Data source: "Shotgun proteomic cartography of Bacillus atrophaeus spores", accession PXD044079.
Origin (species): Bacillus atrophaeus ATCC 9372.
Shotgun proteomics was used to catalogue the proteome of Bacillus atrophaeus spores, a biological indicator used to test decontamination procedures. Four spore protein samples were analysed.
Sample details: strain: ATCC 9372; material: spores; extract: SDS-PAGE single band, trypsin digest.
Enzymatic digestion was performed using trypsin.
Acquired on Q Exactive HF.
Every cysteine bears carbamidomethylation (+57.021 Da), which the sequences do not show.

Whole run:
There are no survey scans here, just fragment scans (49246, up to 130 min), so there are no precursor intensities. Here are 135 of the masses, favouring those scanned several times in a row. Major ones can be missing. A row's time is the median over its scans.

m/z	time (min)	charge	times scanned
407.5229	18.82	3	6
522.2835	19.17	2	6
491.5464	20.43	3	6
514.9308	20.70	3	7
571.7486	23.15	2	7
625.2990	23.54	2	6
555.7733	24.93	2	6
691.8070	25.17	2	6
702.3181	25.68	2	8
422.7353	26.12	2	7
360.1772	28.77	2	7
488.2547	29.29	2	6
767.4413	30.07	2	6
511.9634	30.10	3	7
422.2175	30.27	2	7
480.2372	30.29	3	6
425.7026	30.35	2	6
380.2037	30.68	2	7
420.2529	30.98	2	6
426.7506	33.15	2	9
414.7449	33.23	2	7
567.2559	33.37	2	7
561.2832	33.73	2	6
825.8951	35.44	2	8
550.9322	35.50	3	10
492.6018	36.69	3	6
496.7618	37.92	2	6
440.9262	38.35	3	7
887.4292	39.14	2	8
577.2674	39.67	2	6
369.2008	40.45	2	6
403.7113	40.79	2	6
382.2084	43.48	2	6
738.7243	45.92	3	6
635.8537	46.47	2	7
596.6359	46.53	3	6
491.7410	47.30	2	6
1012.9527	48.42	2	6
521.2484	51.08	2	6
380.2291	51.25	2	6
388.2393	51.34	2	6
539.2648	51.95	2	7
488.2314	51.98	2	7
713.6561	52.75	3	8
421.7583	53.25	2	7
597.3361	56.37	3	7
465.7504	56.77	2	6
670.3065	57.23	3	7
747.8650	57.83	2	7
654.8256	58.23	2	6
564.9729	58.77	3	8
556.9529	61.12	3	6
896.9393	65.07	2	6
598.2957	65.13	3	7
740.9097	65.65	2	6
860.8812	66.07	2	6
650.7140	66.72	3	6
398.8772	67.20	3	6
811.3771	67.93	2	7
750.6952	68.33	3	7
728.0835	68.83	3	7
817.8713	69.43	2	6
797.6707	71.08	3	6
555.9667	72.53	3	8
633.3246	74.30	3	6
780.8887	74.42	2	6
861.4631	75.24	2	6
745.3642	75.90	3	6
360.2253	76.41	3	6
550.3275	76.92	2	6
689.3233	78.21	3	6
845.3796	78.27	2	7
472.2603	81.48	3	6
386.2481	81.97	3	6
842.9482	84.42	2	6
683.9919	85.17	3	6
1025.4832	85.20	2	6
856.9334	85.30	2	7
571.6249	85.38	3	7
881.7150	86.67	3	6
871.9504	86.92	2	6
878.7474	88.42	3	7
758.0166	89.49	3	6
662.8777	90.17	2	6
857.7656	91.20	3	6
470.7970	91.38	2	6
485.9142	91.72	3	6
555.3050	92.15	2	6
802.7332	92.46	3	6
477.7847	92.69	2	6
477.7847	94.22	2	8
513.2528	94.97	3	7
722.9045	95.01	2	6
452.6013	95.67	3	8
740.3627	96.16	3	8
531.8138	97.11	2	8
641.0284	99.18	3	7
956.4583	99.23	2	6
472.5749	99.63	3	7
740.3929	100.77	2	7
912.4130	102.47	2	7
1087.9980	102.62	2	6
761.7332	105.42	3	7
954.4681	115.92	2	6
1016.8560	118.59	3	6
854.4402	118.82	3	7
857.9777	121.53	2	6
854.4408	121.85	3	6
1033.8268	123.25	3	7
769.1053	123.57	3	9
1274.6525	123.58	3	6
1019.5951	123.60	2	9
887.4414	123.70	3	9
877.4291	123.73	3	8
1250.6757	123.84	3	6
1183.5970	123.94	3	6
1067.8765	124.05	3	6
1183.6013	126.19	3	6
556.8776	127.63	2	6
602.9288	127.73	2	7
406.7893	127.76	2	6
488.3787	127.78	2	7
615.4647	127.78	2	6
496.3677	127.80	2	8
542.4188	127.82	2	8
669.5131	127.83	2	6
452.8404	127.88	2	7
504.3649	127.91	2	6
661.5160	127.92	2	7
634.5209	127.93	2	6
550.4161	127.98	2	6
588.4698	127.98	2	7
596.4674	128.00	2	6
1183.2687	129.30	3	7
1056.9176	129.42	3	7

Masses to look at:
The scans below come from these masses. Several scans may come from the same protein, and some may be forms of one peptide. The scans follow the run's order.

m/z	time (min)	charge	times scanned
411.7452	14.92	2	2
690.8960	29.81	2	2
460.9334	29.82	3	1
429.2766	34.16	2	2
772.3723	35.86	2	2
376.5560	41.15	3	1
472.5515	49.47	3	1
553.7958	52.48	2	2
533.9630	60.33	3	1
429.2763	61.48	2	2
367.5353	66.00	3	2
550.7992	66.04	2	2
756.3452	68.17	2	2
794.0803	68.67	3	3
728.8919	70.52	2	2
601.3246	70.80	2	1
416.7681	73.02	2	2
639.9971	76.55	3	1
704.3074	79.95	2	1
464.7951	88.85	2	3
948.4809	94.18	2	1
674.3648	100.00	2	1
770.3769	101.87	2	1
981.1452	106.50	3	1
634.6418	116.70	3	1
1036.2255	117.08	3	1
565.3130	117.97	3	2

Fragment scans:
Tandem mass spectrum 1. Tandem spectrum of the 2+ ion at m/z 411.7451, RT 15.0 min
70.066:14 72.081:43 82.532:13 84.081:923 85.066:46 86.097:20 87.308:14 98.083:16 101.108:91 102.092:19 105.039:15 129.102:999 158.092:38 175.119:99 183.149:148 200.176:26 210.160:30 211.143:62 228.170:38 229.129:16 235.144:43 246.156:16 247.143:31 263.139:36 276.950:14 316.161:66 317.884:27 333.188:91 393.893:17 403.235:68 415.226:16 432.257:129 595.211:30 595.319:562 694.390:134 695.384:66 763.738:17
Proposed peptide: KVYVSAR, probability 99%
Assignments: {"y1 +R": 175.119, "y2 +A": 246.156, "y3 +S": 333.188, "y4 +V": 432.257, "y5 +Y": 595.319, "y6 +V": 694.390, "b2 +KV": 228.170, "y1-NH3": 158.092, "y2-NH3": 229.129, "y3-NH3": 316.161, "y4-NH3": 415.226, "b2-H2O": 210.160, "b2-NH3": 211.143, "a1": 101.108, "a2": 200.176, "p-NH3^2": 403.235, "Imm-V": 72.081, "Imm-K-NH3": 84.081}

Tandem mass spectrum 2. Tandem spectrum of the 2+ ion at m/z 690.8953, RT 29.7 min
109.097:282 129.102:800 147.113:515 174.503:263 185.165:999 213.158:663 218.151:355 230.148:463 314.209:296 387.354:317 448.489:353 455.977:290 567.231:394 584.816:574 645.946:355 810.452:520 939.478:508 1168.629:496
Proposed peptide: VITKEHVENLAK, probability 99%
Assignments: {"y1 +K": 147.113, "y2 +A": 218.151, "y7": 810.452, "y8 +E": 939.478, "y10 +TK": 1168.629, "y10^2": 584.816, "b2 +VI": 213.158, "b3 +T": 314.209, "y1-H2O": 129.102, "a2": 185.165, "int TK": 230.148}

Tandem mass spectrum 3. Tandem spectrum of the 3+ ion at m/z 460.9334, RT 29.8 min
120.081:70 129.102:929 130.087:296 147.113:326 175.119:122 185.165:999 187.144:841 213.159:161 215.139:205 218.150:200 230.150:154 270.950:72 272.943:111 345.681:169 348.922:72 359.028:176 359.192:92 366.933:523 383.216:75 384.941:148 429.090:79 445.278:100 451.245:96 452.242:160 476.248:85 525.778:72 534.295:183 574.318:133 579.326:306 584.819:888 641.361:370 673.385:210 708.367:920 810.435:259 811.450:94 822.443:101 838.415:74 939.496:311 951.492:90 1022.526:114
Same neutral mass as scan 2, at another charge and at about the same time. Shared peaks include scan 2's b2, y1, y2, y8 and y10^2.
Proposed peptide: VITKEHVENLAK, probability 99%
Assignments: {"y1 +K": 147.113, "y2 +A": 218.150, "y4 +NL": 445.278, "y5 +E": 574.318, "y6 +V": 673.385, "y8 +EH": 939.496, "y9^2 +K": 534.295, "y10^2 +T": 584.819, "y11^2 +I": 641.361, "b2 +VI": 213.159, "b9^2": 525.778, "y1-H2O": 129.102, "y1-NH3": 130.087, "a2": 185.165, "int IT-CO": 187.144, "int IT": 215.139, "int TK": 230.150, "int TKE": 359.192}

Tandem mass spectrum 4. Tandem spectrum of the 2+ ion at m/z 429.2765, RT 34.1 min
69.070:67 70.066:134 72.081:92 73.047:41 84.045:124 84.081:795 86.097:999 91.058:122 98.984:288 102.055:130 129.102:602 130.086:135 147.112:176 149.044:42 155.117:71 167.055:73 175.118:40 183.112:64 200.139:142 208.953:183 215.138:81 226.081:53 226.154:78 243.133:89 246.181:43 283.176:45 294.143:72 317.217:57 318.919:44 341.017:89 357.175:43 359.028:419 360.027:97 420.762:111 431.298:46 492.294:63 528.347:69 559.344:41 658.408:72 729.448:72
Proposed peptide: KAVELGLK, probability 99%
Assignments: {"y1 +K": 147.112, "y3 +GL": 317.217, "y5 +EL": 559.344, "y6 +V": 658.408, "y7 +A": 729.448, "b2 +KA": 200.139, "y1-H2O": 129.102, "y1-NH3": 130.086, "b2-NH3": 183.112, "p-NH3^2": 420.762, "Imm-V": 72.081, "Imm-E-H2O": 84.045, "Imm-K-NH3": 84.081, "Imm-L/I": 86.097, "Imm-E": 102.055}

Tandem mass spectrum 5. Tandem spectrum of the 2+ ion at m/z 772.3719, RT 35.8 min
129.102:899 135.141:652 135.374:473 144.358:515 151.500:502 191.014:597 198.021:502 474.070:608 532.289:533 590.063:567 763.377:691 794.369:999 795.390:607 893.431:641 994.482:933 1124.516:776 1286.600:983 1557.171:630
Proposed peptide: KEYETVFDDNKR, probability 90%
Assignments: {"y4": 532.289, "y6 +FD": 794.369, "y7 +V": 893.431, "y8 +T": 994.482, "y10 +YE": 1286.600, "p-H2O^2": 763.377}

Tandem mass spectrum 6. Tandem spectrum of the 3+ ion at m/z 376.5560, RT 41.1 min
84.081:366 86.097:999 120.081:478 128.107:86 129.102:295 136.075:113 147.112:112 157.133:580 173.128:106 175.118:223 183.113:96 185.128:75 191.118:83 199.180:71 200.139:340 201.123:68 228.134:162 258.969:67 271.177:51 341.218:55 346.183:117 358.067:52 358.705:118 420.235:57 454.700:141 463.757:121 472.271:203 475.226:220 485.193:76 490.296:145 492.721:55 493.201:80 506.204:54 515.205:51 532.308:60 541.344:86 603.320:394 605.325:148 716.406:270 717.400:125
Proposed peptide: ALNLIKENGR, probability 99%
Assignments: {"y1 +R": 175.118, "y3 +NG": 346.183, "y4 +E": 475.226, "y5 +K": 603.320, "y6 +I": 716.406, "y6^2": 358.705, "y8^2 +NL": 472.271, "b2 +AL": 185.128, "y8-NH3^2": 463.757, "a2": 157.133, "a3": 271.177, "int LN-CO": 200.139, "int LN": 228.134, "int LNL": 341.218, "Imm-K-NH3": 84.081, "Imm-L/I": 86.097}

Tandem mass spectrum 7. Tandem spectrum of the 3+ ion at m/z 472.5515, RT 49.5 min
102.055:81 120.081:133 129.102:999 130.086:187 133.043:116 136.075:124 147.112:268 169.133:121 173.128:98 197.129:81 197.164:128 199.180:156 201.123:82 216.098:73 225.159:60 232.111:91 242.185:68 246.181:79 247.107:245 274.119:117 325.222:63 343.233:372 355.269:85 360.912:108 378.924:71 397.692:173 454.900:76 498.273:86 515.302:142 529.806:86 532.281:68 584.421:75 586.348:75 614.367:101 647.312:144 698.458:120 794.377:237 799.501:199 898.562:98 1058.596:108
Proposed peptide: EYETVFDDNKR, probability 90%
Assignments: {"y4": 532.281, "y5 +D": 647.312, "y6 +F": 794.377, "y6^2": 397.692, "a1": 102.055, "Imm-F": 120.081, "Imm-Y": 136.075}
Probable second peptide in the scan: KLICVTNLKPVK, 3+, precursor 471.63. Ions: y1 147.112, b2 242.185, y2 246.181, y3 343.233, b3 355.269, b4 515.302, b5 614.367, y6 698.458, y7 799.501, y9 1058.596

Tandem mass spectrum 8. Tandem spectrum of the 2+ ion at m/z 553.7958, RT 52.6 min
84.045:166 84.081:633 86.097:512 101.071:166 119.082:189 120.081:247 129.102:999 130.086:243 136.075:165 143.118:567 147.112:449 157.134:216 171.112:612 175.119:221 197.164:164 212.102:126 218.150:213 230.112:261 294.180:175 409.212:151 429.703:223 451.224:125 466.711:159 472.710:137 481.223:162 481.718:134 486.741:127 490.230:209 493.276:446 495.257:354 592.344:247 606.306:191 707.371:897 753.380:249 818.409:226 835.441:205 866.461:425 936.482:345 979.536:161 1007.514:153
Proposed peptide: VATQDVFQAK, probability 99%
Assignments: {"y1 +K": 147.112, "y2 +A": 218.150, "y4 +FQ": 493.276, "y5 +V": 592.344, "y6 +D": 707.371, "y8 +TQ": 936.482, "y9 +A": 1007.514, "b2 +VA": 171.112, "y1-H2O": 129.102, "y1-NH3": 130.086, "y7-NH3": 818.409, "y7-H2O^2": 409.212, "y9-H2O^2": 495.257, "a2": 143.118, "int TQ-H2O": 212.102, "int TQ": 230.112, "int QDVF": 490.230, "Imm-Q-NH3": 84.045, "Imm-K-NH3": 84.081, "Imm-Q": 101.071, "Imm-F": 120.081}

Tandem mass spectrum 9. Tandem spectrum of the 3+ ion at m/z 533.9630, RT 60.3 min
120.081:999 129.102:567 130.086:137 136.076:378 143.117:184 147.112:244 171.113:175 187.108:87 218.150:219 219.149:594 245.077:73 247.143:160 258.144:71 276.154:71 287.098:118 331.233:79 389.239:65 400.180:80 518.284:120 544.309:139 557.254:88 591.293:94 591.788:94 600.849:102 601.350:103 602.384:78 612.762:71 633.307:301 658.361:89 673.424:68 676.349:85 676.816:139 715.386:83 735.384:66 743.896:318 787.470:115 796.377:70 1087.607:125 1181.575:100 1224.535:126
Proposed peptide: LGNDIGDKNASALIAK, probability 99%
Assignments: {"y1 +K": 147.112, "y2 +A": 218.150, "y3 +I": 331.233, "y6 +SAL": 602.384, "y7 +A": 673.424, "y8 +N": 787.470, "y11 +GDK": 1087.607, "y11^2": 544.309, "y12^2 +I": 600.849, "y13^2 +D": 658.361, "y14^2 +N": 715.386, "y15^2 +G": 743.896, "b2 +LG": 171.113, "b4 +ND": 400.180, "y1-H2O": 129.102, "y1-NH3": 130.086, "y15-NH3^2": 735.384, "b8-NH3": 796.377, "a2": 143.117, "int GND": 287.098, "y12^2+i": 601.350}

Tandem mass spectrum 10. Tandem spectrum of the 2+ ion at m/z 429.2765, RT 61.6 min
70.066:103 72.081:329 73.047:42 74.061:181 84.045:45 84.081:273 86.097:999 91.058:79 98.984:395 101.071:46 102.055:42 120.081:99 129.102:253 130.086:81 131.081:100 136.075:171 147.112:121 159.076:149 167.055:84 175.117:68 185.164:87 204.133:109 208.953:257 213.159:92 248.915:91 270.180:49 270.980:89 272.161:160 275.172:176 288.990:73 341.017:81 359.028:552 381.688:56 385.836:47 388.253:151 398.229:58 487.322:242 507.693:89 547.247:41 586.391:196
Proposed peptide: TGLVVIAGK, probability 99%
Assignments: {"y1 +K": 147.112, "y2 +G": 204.133, "y3 +A": 275.172, "y4 +I": 388.253, "y5 +V": 487.322, "y6 +V": 586.391, "b2 +TG": 159.076, "b3 +L": 272.161, "y1-H2O": 129.102, "y1-NH3": 130.086, "a1": 74.061, "a2": 131.081, "int LV-CO": 185.164, "int LV": 213.159, "int GLV": 270.180, "Imm-V": 72.081, "Imm-K-NH3": 84.081, "Imm-L/I": 86.097}

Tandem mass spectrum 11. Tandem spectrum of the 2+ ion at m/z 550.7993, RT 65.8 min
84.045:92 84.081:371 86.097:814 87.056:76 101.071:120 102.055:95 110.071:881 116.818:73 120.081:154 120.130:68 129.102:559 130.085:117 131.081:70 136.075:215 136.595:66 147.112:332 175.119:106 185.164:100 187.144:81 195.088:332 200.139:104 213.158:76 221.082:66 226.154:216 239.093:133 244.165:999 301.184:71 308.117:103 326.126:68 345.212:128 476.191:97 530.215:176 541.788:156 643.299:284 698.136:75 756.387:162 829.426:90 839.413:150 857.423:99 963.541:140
Proposed peptide: HGMGFILTPK, probability 99%
Assignments: {"y1 +K": 147.112, "y2 +P": 244.165, "y3 +T": 345.212, "y9": 963.541, "b2 +HG": 195.088, "b3 +M": 326.126, "b5 +GF": 530.215, "b6 +I": 643.299, "b7 +L": 756.387, "b8 +T": 857.423, "y1-H2O": 129.102, "y1-NH3": 130.085, "y2-H2O": 226.154, "b3-H2O": 308.117, "b8-H2O": 839.413, "p-H2O^2": 541.788, "Imm-K-NH3": 84.081, "Imm-L/I": 86.097, "Imm-H": 110.071, "Imm-F": 120.081}

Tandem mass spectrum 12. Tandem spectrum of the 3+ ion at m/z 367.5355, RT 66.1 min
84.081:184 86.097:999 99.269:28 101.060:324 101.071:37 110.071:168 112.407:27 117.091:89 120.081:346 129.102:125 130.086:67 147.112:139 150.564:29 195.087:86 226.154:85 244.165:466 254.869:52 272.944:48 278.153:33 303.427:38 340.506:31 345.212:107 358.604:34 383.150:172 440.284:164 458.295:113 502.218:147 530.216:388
The same neutral mass as scan 11, in a different charge state and at about the same time. Recurring here: scan 11's b2, b5, y1, y2 and y3.
Proposed peptide: HGMGFILTPK, probability 99%
Assignments: {"y1 +K": 147.112, "y2 +P": 244.165, "y3 +T": 345.212, "y4 +L": 458.295, "b2 +HG": 195.087, "b4 +MG": 383.150, "b5 +F": 530.216, "y1-H2O": 129.102, "y1-NH3": 130.086, "y2-H2O": 226.154, "y4-H2O": 440.284, "a5": 502.218, "Imm-K-NH3": 84.081, "Imm-L/I": 86.097, "Imm-H": 110.071, "Imm-F": 120.081}

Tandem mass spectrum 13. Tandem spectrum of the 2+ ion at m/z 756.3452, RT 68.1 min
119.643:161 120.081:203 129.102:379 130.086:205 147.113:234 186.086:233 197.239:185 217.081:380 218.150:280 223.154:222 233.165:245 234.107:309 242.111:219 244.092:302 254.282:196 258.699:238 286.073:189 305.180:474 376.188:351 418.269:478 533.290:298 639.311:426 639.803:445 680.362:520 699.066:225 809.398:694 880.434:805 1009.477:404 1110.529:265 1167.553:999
Proposed peptide: TDQGTEAEFDISAK, probability 99%
Assignments: {"y1 +K": 147.113, "y2 +A": 218.150, "y3 +S": 305.180, "y4 +I": 418.269, "y5 +D": 533.290, "y6 +F": 680.362, "y7 +E": 809.398, "y8 +A": 880.434, "y9 +E": 1009.477, "y10 +T": 1110.529, "y11 +G": 1167.553, "b2 +TD": 217.081, "y1-H2O": 129.102, "y1-NH3": 130.086, "y12-H2O^2": 639.311, "y12-NH3^2": 639.803, "int QG": 186.086, "int DQ": 244.092, "int FDI": 376.188, "Imm-F": 120.081}

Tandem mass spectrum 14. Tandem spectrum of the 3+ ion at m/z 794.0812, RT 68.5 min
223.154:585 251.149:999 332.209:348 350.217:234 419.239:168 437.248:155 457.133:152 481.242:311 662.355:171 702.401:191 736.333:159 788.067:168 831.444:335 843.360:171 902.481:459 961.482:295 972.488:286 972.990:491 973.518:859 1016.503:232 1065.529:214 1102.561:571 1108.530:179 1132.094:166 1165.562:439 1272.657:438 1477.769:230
Proposed peptide: HLVSPAGNQGFGLEAAEANKEIK, probability 99%
Assignments: {"y6": 702.401, "y7 +E": 831.444, "y8 +A": 902.481, "y9 +A": 973.518, "y10 +E": 1102.561, "y12 +GL": 1272.657, "y19^2": 972.488, "y21^2 +VS": 1065.529, "b2 +HL": 251.149, "b3 +V": 350.217, "b4 +S": 437.248, "b7 +PAG": 662.355, "b10 +NQG": 961.482, "b10^2": 481.242, "b11 +F": 1108.530, "b12 +G": 1165.562, "b3-H2O": 332.209, "b4-H2O": 419.239, "a2": 223.154, "p-H2O^3": 788.067, "y19^2+i": 972.990}

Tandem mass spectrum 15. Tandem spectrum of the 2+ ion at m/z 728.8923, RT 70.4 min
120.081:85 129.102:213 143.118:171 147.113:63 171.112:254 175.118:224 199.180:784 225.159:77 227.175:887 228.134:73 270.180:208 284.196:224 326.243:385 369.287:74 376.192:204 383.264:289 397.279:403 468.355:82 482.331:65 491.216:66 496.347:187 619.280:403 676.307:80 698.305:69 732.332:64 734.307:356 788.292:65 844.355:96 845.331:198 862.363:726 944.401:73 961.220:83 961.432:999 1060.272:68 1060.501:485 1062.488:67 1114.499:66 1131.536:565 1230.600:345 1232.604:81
Proposed peptide: LIVAVVQDQDSNR, probability 99%
Assignments: {"y1 +R": 175.118, "y3 +SN": 376.192, "y4 +D": 491.216, "y5 +Q": 619.280, "y6 +D": 734.307, "y7 +Q": 862.363, "y8 +V": 961.432, "y9 +V": 1060.501, "y10 +A": 1131.536, "y11 +V": 1230.600, "b2 +LI": 227.175, "b3 +V": 326.243, "b4 +A": 397.279, "b5 +V": 496.347, "y7-H2O": 844.355, "y7-NH3": 845.331, "y8-NH3": 944.401, "y10-NH3": 1114.499, "a2": 199.180, "a4": 369.287, "a5": 468.355, "int VA-CO": 143.118, "int VA": 171.112, "int VQ": 228.134, "int VAV": 270.180, "int IVA": 284.196, "int IVAV": 383.264}

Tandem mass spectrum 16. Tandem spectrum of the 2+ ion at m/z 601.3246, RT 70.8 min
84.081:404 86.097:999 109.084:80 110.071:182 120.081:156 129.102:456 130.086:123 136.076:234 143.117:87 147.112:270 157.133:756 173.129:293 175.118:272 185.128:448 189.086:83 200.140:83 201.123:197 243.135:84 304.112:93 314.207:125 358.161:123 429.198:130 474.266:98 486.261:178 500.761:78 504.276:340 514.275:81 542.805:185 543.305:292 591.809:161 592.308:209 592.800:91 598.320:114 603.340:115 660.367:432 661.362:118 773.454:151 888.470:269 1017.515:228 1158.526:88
Proposed peptide: ALEDLGVGNVSK, probability 99%
Assignments: {"y1 +K": 147.112, "y5": 504.276, "y6 +V": 603.340, "y7 +G": 660.367, "y8 +L": 773.454, "y9 +D": 888.470, "y10 +E": 1017.515, "b2 +AL": 185.128, "b4 +ED": 429.198, "y1-H2O": 129.102, "y1-NH3": 130.086, "y5-H2O": 486.261, "a2": 157.133, "p-H2O^2": 592.308, "p-NH3^2": 592.800, "int LE": 243.135, "int LED": 358.161, "Imm-K-NH3": 84.081, "Imm-L/I": 86.097}

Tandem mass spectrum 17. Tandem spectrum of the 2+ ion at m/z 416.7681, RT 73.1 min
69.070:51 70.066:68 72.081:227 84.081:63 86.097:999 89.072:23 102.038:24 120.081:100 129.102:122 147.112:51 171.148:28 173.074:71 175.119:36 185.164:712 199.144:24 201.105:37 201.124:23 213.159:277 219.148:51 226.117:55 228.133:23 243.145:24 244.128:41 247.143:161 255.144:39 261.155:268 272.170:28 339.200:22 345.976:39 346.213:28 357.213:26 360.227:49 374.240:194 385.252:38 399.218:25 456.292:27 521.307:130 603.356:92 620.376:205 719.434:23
Proposed peptide: unidentified

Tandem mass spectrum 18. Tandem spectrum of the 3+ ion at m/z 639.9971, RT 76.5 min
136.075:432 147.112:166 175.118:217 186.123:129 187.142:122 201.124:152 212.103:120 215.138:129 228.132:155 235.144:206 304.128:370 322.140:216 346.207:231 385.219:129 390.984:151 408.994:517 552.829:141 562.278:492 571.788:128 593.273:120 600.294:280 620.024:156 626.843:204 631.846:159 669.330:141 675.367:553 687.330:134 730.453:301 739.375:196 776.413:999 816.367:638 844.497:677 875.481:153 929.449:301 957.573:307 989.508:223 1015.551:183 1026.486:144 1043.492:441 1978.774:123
Proposed peptide: KVDDAASELNVTLTDAQK, probability 99%
Assignments: {"y1 +K": 147.112, "y3 +AQ": 346.207, "y5 +TD": 562.278, "y6 +L": 675.367, "y7 +T": 776.413, "y8 +V": 875.481, "y9 +N": 989.508, "b6": 600.294, "b7 +S": 687.330, "b8 +E": 816.367, "b9 +L": 929.449, "b10 +N": 1043.492, "b11^2 +V": 571.788, "b10-NH3": 1026.486, "int TL-CO": 187.142, "int VT": 201.124, "int TL": 215.138, "int LN": 228.132}

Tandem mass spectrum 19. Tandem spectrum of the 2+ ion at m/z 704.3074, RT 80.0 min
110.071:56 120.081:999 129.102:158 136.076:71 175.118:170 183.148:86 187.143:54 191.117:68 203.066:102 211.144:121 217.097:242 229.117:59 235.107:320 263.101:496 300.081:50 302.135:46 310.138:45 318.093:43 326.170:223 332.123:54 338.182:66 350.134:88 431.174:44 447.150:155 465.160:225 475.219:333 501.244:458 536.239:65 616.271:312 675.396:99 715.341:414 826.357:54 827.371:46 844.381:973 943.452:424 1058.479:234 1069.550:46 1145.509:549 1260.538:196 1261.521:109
Proposed peptide: FDSDVEVDYYR, probability 99%
Assignments: {"y1 +R": 175.118, "y2 +Y": 338.182, "y3 +Y": 501.244, "y4 +D": 616.271, "y5 +V": 715.341, "y6 +E": 844.381, "y7 +V": 943.452, "y8 +D": 1058.479, "y9 +S": 1145.509, "y10 +D": 1260.538, "b2 +FD": 263.101, "b3 +S": 350.134, "b4 +D": 465.160, "b3-H2O": 332.123, "b4-H2O": 447.150, "a2": 235.107, "int DS": 203.066, "int VE": 229.117, "int DSD-H2O": 300.081, "int SDV": 302.135, "int DSD": 318.093, "int SDVE": 431.174, "Imm-F": 120.081, "Imm-Y": 136.076}

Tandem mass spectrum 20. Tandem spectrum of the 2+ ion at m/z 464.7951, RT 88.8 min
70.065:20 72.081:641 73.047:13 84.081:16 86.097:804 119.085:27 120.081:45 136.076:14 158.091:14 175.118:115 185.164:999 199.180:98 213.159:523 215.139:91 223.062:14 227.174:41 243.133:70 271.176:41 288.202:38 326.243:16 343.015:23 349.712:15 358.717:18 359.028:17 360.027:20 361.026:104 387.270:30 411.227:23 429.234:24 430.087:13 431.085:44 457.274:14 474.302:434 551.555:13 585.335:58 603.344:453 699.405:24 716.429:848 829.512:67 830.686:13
Proposed peptide: VLLESVLR, probability 99%
Assignments: {"y1 +R": 175.118, "y2 +L": 288.202, "y3 +V": 387.270, "y4 +S": 474.302, "y5 +E": 603.344, "y6 +L": 716.429, "y6^2": 358.717, "y7 +L": 829.512, "b2 +VL": 213.159, "b3 +L": 326.243, "y1-NH3": 158.091, "y2-NH3": 271.176, "y4-NH3": 457.274, "y5-H2O": 585.335, "y6-NH3": 699.405, "y6-H2O^2": 349.712, "a2": 185.164, "int LL-CO": 199.180, "int LE-CO": 215.139, "int LL": 227.174, "int LE": 243.133, "int LESV": 429.234, "Imm-V": 72.081, "Imm-L/I": 86.097}

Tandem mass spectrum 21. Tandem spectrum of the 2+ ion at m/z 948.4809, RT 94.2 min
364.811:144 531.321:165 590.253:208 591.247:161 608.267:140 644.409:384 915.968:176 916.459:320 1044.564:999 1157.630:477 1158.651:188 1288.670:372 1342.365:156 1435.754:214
Proposed peptide: SGNTTFMIGVEDIRVEK, probability 90%
Assignments: {"y4": 531.321, "y5 +I": 644.409, "y9": 1044.564, "y10 +I": 1157.630, "y11 +M": 1288.670, "y12 +F": 1435.754, "b6": 608.267, "b6-H2O": 590.253, "b6-NH3": 591.247}

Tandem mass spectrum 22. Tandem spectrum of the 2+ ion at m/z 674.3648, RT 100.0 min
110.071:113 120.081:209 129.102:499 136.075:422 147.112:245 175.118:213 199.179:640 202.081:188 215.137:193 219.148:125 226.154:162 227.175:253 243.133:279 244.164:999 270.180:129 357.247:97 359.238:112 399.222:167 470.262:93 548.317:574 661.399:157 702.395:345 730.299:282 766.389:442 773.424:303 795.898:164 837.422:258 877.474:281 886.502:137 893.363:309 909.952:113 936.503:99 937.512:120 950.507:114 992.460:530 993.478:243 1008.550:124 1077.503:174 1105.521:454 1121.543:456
Proposed peptide: LLEDSEIPYIR, probability 99%
Assignments: {"y1 +R": 175.118, "y4 +PYI": 548.317, "y5 +I": 661.399, "y7 +SE": 877.474, "y9 +ED": 1121.543, "b2 +LL": 227.175, "a2": 199.179, "Imm-Y": 136.075}

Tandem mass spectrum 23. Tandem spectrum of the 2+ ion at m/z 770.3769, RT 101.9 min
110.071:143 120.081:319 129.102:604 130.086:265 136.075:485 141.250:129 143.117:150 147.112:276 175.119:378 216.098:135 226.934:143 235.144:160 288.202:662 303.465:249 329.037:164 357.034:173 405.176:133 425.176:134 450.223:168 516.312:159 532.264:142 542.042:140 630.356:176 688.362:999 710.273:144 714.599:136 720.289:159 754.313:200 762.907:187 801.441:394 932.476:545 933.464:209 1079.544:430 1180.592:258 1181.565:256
Compared with scan 21, the neutral mass is about 356.21 Da lighter. Shifted by that mass: that scan's y4 to 175.119 (y1 here), y5 to 288.202 (y2 here), y9 to 688.362 (y6 here), y10 to 801.441 (y7 here), y11 to 932.476 (y8 here).
Proposed peptide: SGNTTFMIGVEDIR, probability 99%
Assignments: {"y1 +R": 175.119, "y2 +I": 288.202, "y4 +ED": 532.264, "y6 +GV": 688.362, "y7 +I": 801.441, "y8 +M": 932.476, "y9 +F": 1079.544, "y10 +T": 1180.592, "int NT": 216.098, "Imm-F": 120.081}

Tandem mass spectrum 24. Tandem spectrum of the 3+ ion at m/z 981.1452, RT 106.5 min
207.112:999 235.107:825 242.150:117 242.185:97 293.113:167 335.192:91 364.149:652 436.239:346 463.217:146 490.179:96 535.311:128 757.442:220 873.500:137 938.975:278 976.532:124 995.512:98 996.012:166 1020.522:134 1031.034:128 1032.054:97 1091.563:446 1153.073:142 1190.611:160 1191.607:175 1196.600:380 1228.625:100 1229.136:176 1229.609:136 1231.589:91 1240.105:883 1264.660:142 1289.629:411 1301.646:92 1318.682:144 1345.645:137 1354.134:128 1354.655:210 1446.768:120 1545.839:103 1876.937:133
Proposed peptide: AYEVSSDEAISEDVKQVANEELVTTSK, probability 99%
Assignments: {"y3 +TSK": 335.192, "y4 +T": 436.239, "y5 +V": 535.311, "y9": 1020.522, "y10 +A": 1091.563, "y11 +V": 1190.611, "y12 +Q": 1318.682, "y13 +K": 1446.768, "y14 +V": 1545.839, "y17 +SED": 1876.937, "y17^2": 938.975, "y18^2 +I": 995.512, "y19^2 +A": 1031.034, "y21^2 +DE": 1153.073, "y22^2 +S": 1196.600, "y23^2 +S": 1240.105, "y24^2 +V": 1289.629, "y25^2 +E": 1354.134, "b2 +AY": 235.107, "b3 +E": 364.149, "b4 +V": 463.217, "b25^2": 1354.655, "y12-NH3": 1301.646, "y23-NH3^2": 1231.589, "b25-H2O^2": 1345.645, "a2": 207.112, "int YE": 293.113, "y18^2+i": 996.012, "y11+i": 1191.607}

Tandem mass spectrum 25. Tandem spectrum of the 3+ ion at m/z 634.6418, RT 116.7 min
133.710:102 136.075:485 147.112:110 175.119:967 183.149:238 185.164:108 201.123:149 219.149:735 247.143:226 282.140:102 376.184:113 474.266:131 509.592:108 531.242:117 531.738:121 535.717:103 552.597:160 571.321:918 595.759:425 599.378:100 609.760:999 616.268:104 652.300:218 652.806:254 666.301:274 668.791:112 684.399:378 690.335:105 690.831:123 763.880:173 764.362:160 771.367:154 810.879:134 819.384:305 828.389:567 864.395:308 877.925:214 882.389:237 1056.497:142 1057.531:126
Proposed peptide: FVEFFGPGVAELPLADR + a calcium ion in place of two protons (+37.947 Da) (site open), probability 90%
Assignments: {"y1 +R": 175.119, "y4 +LAD": 474.266, "y5 +P": 571.321, "y6 +L": 684.399, "y13^2": 690.335, "y14^2 +F": 763.880, "y15^2 +E": 828.389, "y15^3": 552.597, "y16^2 +V": 877.925, "b2 +FV": 247.143, "b3 +E": 376.184, "y10-NH3^2": 531.242, "y15-H2O^2": 819.384, "a2": 219.149, "y13^2+i": 690.831}

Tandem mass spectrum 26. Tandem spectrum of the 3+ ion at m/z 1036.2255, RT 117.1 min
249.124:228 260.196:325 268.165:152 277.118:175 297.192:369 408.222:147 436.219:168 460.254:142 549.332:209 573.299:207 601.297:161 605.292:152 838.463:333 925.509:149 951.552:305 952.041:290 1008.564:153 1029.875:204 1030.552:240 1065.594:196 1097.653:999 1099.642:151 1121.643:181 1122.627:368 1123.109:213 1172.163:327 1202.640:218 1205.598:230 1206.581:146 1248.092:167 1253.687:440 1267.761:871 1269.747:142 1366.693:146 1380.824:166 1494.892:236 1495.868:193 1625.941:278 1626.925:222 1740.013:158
Proposed peptide: FEGPGLYVDNIYIMNIGLPEKQELILK, probability 90%
Assignments: {"y2 +LK": 260.196, "y9": 1097.653, "y9^2": 549.332, "y11 +GL": 1267.761, "y12 +I": 1380.824, "y13 +N": 1494.892, "y14 +M": 1625.941, "y16^2 +YI": 951.552, "y19^2 +DNI": 1122.627, "y20^2 +V": 1172.163, "y21^2 +Y": 1253.687, "b2 +FE": 277.118, "b6": 601.297, "b11": 1205.598, "a2": 249.124, "a6": 573.299, "p-NH3^3": 1030.552, "int PGL": 268.165}

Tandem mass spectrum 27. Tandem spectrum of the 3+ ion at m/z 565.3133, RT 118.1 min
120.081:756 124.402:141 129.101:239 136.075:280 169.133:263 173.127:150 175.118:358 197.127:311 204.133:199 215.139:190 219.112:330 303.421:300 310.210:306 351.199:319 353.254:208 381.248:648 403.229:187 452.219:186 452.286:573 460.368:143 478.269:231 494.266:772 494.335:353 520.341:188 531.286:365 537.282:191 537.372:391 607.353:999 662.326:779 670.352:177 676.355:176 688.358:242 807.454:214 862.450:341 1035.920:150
Proposed peptide: QAILFDVSNVLGVYR, probability 90%
Assignments: {"y1 +R": 175.118, "y4 +GVY": 494.266, "y5 +L": 607.353, "b6": 688.358, "b6-H2O": 670.352, "Imm-F": 120.081, "Imm-Y": 136.075}

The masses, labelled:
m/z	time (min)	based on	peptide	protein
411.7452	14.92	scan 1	KVYVSAR	rpmB
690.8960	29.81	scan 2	VITKEHVENLAK	Aconitate hydratase (A0ABM5LX00)
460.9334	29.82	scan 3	VITKEHVENLAK	Aconitate hydratase (A0ABM5LX00)
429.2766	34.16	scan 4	KAVELGLK	Aconitate hydratase (A0ABM5LX00)
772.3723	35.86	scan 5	KEYETVFDDNKR	Aconitate hydratase (A0ABM5LX00)
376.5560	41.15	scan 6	ALNLIKENGR	YaaQ (A0ABM5M3J2)
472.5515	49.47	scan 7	EYETVFDDNKR	Aconitate hydratase (A0ABM5LX00)
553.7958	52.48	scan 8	VATQDVFQAK	Aconitate hydratase (A0ABM5LX00)
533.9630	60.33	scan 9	LGNDIGDKNASALIAK	DUF1002 domain-containing protein (A0ABN3ZA12)
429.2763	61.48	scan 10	TGLVVIAGK	Aconitate hydratase (A0ABM5LX00)
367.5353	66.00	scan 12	HGMGFILTPK	YIEGIA domain-containing protein (A0ABN3ZDC6)
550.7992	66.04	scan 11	HGMGFILTPK	YIEGIA domain-containing protein (A0ABN3ZDC6)
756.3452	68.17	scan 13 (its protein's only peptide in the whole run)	TDQGTEAEFDISAK	PepSY domain-containing protein (A0ABM5LVD8) (rests on one peptide)
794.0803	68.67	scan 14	HLVSPAGNQGFGLEAAEANKEIK	Aconitate hydratase (A0ABM5LX00)
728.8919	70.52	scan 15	LIVAVVQDQDSNR	YaaQ (A0ABM5M3J2)
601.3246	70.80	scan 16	ALEDLGVGNVSK	Aconitate hydratase (A0ABM5LX00)
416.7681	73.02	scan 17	no label	-
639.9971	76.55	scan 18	KVDDAASELNVTLTDAQK	DUF1002 domain-containing protein (A0ABN3ZA12)
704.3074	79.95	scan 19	FDSDVEVDYYR	Aconitate hydratase (A0ABM5LX00)
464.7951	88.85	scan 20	VLLESVLR	Aconitate hydratase (A0ABM5LX00)
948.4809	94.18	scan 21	SGNTTFMIGVEDIRVEK	YaaQ (A0ABM5M3J2)
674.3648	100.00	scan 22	LLEDSEIPYIR	tmcAL
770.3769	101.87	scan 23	SGNTTFMIGVEDIR	YaaQ (A0ABM5M3J2)
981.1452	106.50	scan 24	AYEVSSDEAISEDVKQVANEELVTTSK	DUF1002 domain-containing protein (A0ABN3ZA12)
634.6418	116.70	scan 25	FVEFFGPGVAELPLADR and a calcium ion in place of two protons (+37.947 Da), position not fixed by the fragments	Aconitate hydratase (A0ABM5LX00)
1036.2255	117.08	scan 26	FEGPGLYVDNIYIMNIGLPEKQELILK	YIEGIA domain-containing protein (A0ABN3ZDC6)
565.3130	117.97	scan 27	QAILFDVSNVLGVYR	YIEGIA domain-containing protein (A0ABN3ZDC6)

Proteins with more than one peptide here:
- Scans 2, 3, 4, 5, 7, 8, 10, 14, 16, 19, 20 and 25: 11 peptides of Aconitate hydratase (BATR1942_07030, A0ABM5LX00). These scans cover residues 6-15, 32-43, 50-57, 63-74, 290-306, 403-425, 467-474, 623-634, 777-785 and 882-892 of its 907 residues.
- Scans 6, 15, 21 and 23: 4 peptides of YaaQ (BATR1942_18755, A0ABM5M3J2). These scans cover residues 3-15 and 39-65 of its 109 residues.
- Scans 9, 18 and 24: 3 peptides of DUF1002 domain-containing protein (BATR1942_09960, A0ABN3ZA12). These scans cover residues 148-190 and 210-227 of its 299 residues.
- Scans 11, 12, 26 and 27: 3 peptides of YIEGIA domain-containing protein (BATR1942_09300, A0ABN3ZDC6). These scans cover residues 169-205 and 220-234 of its 297 residues.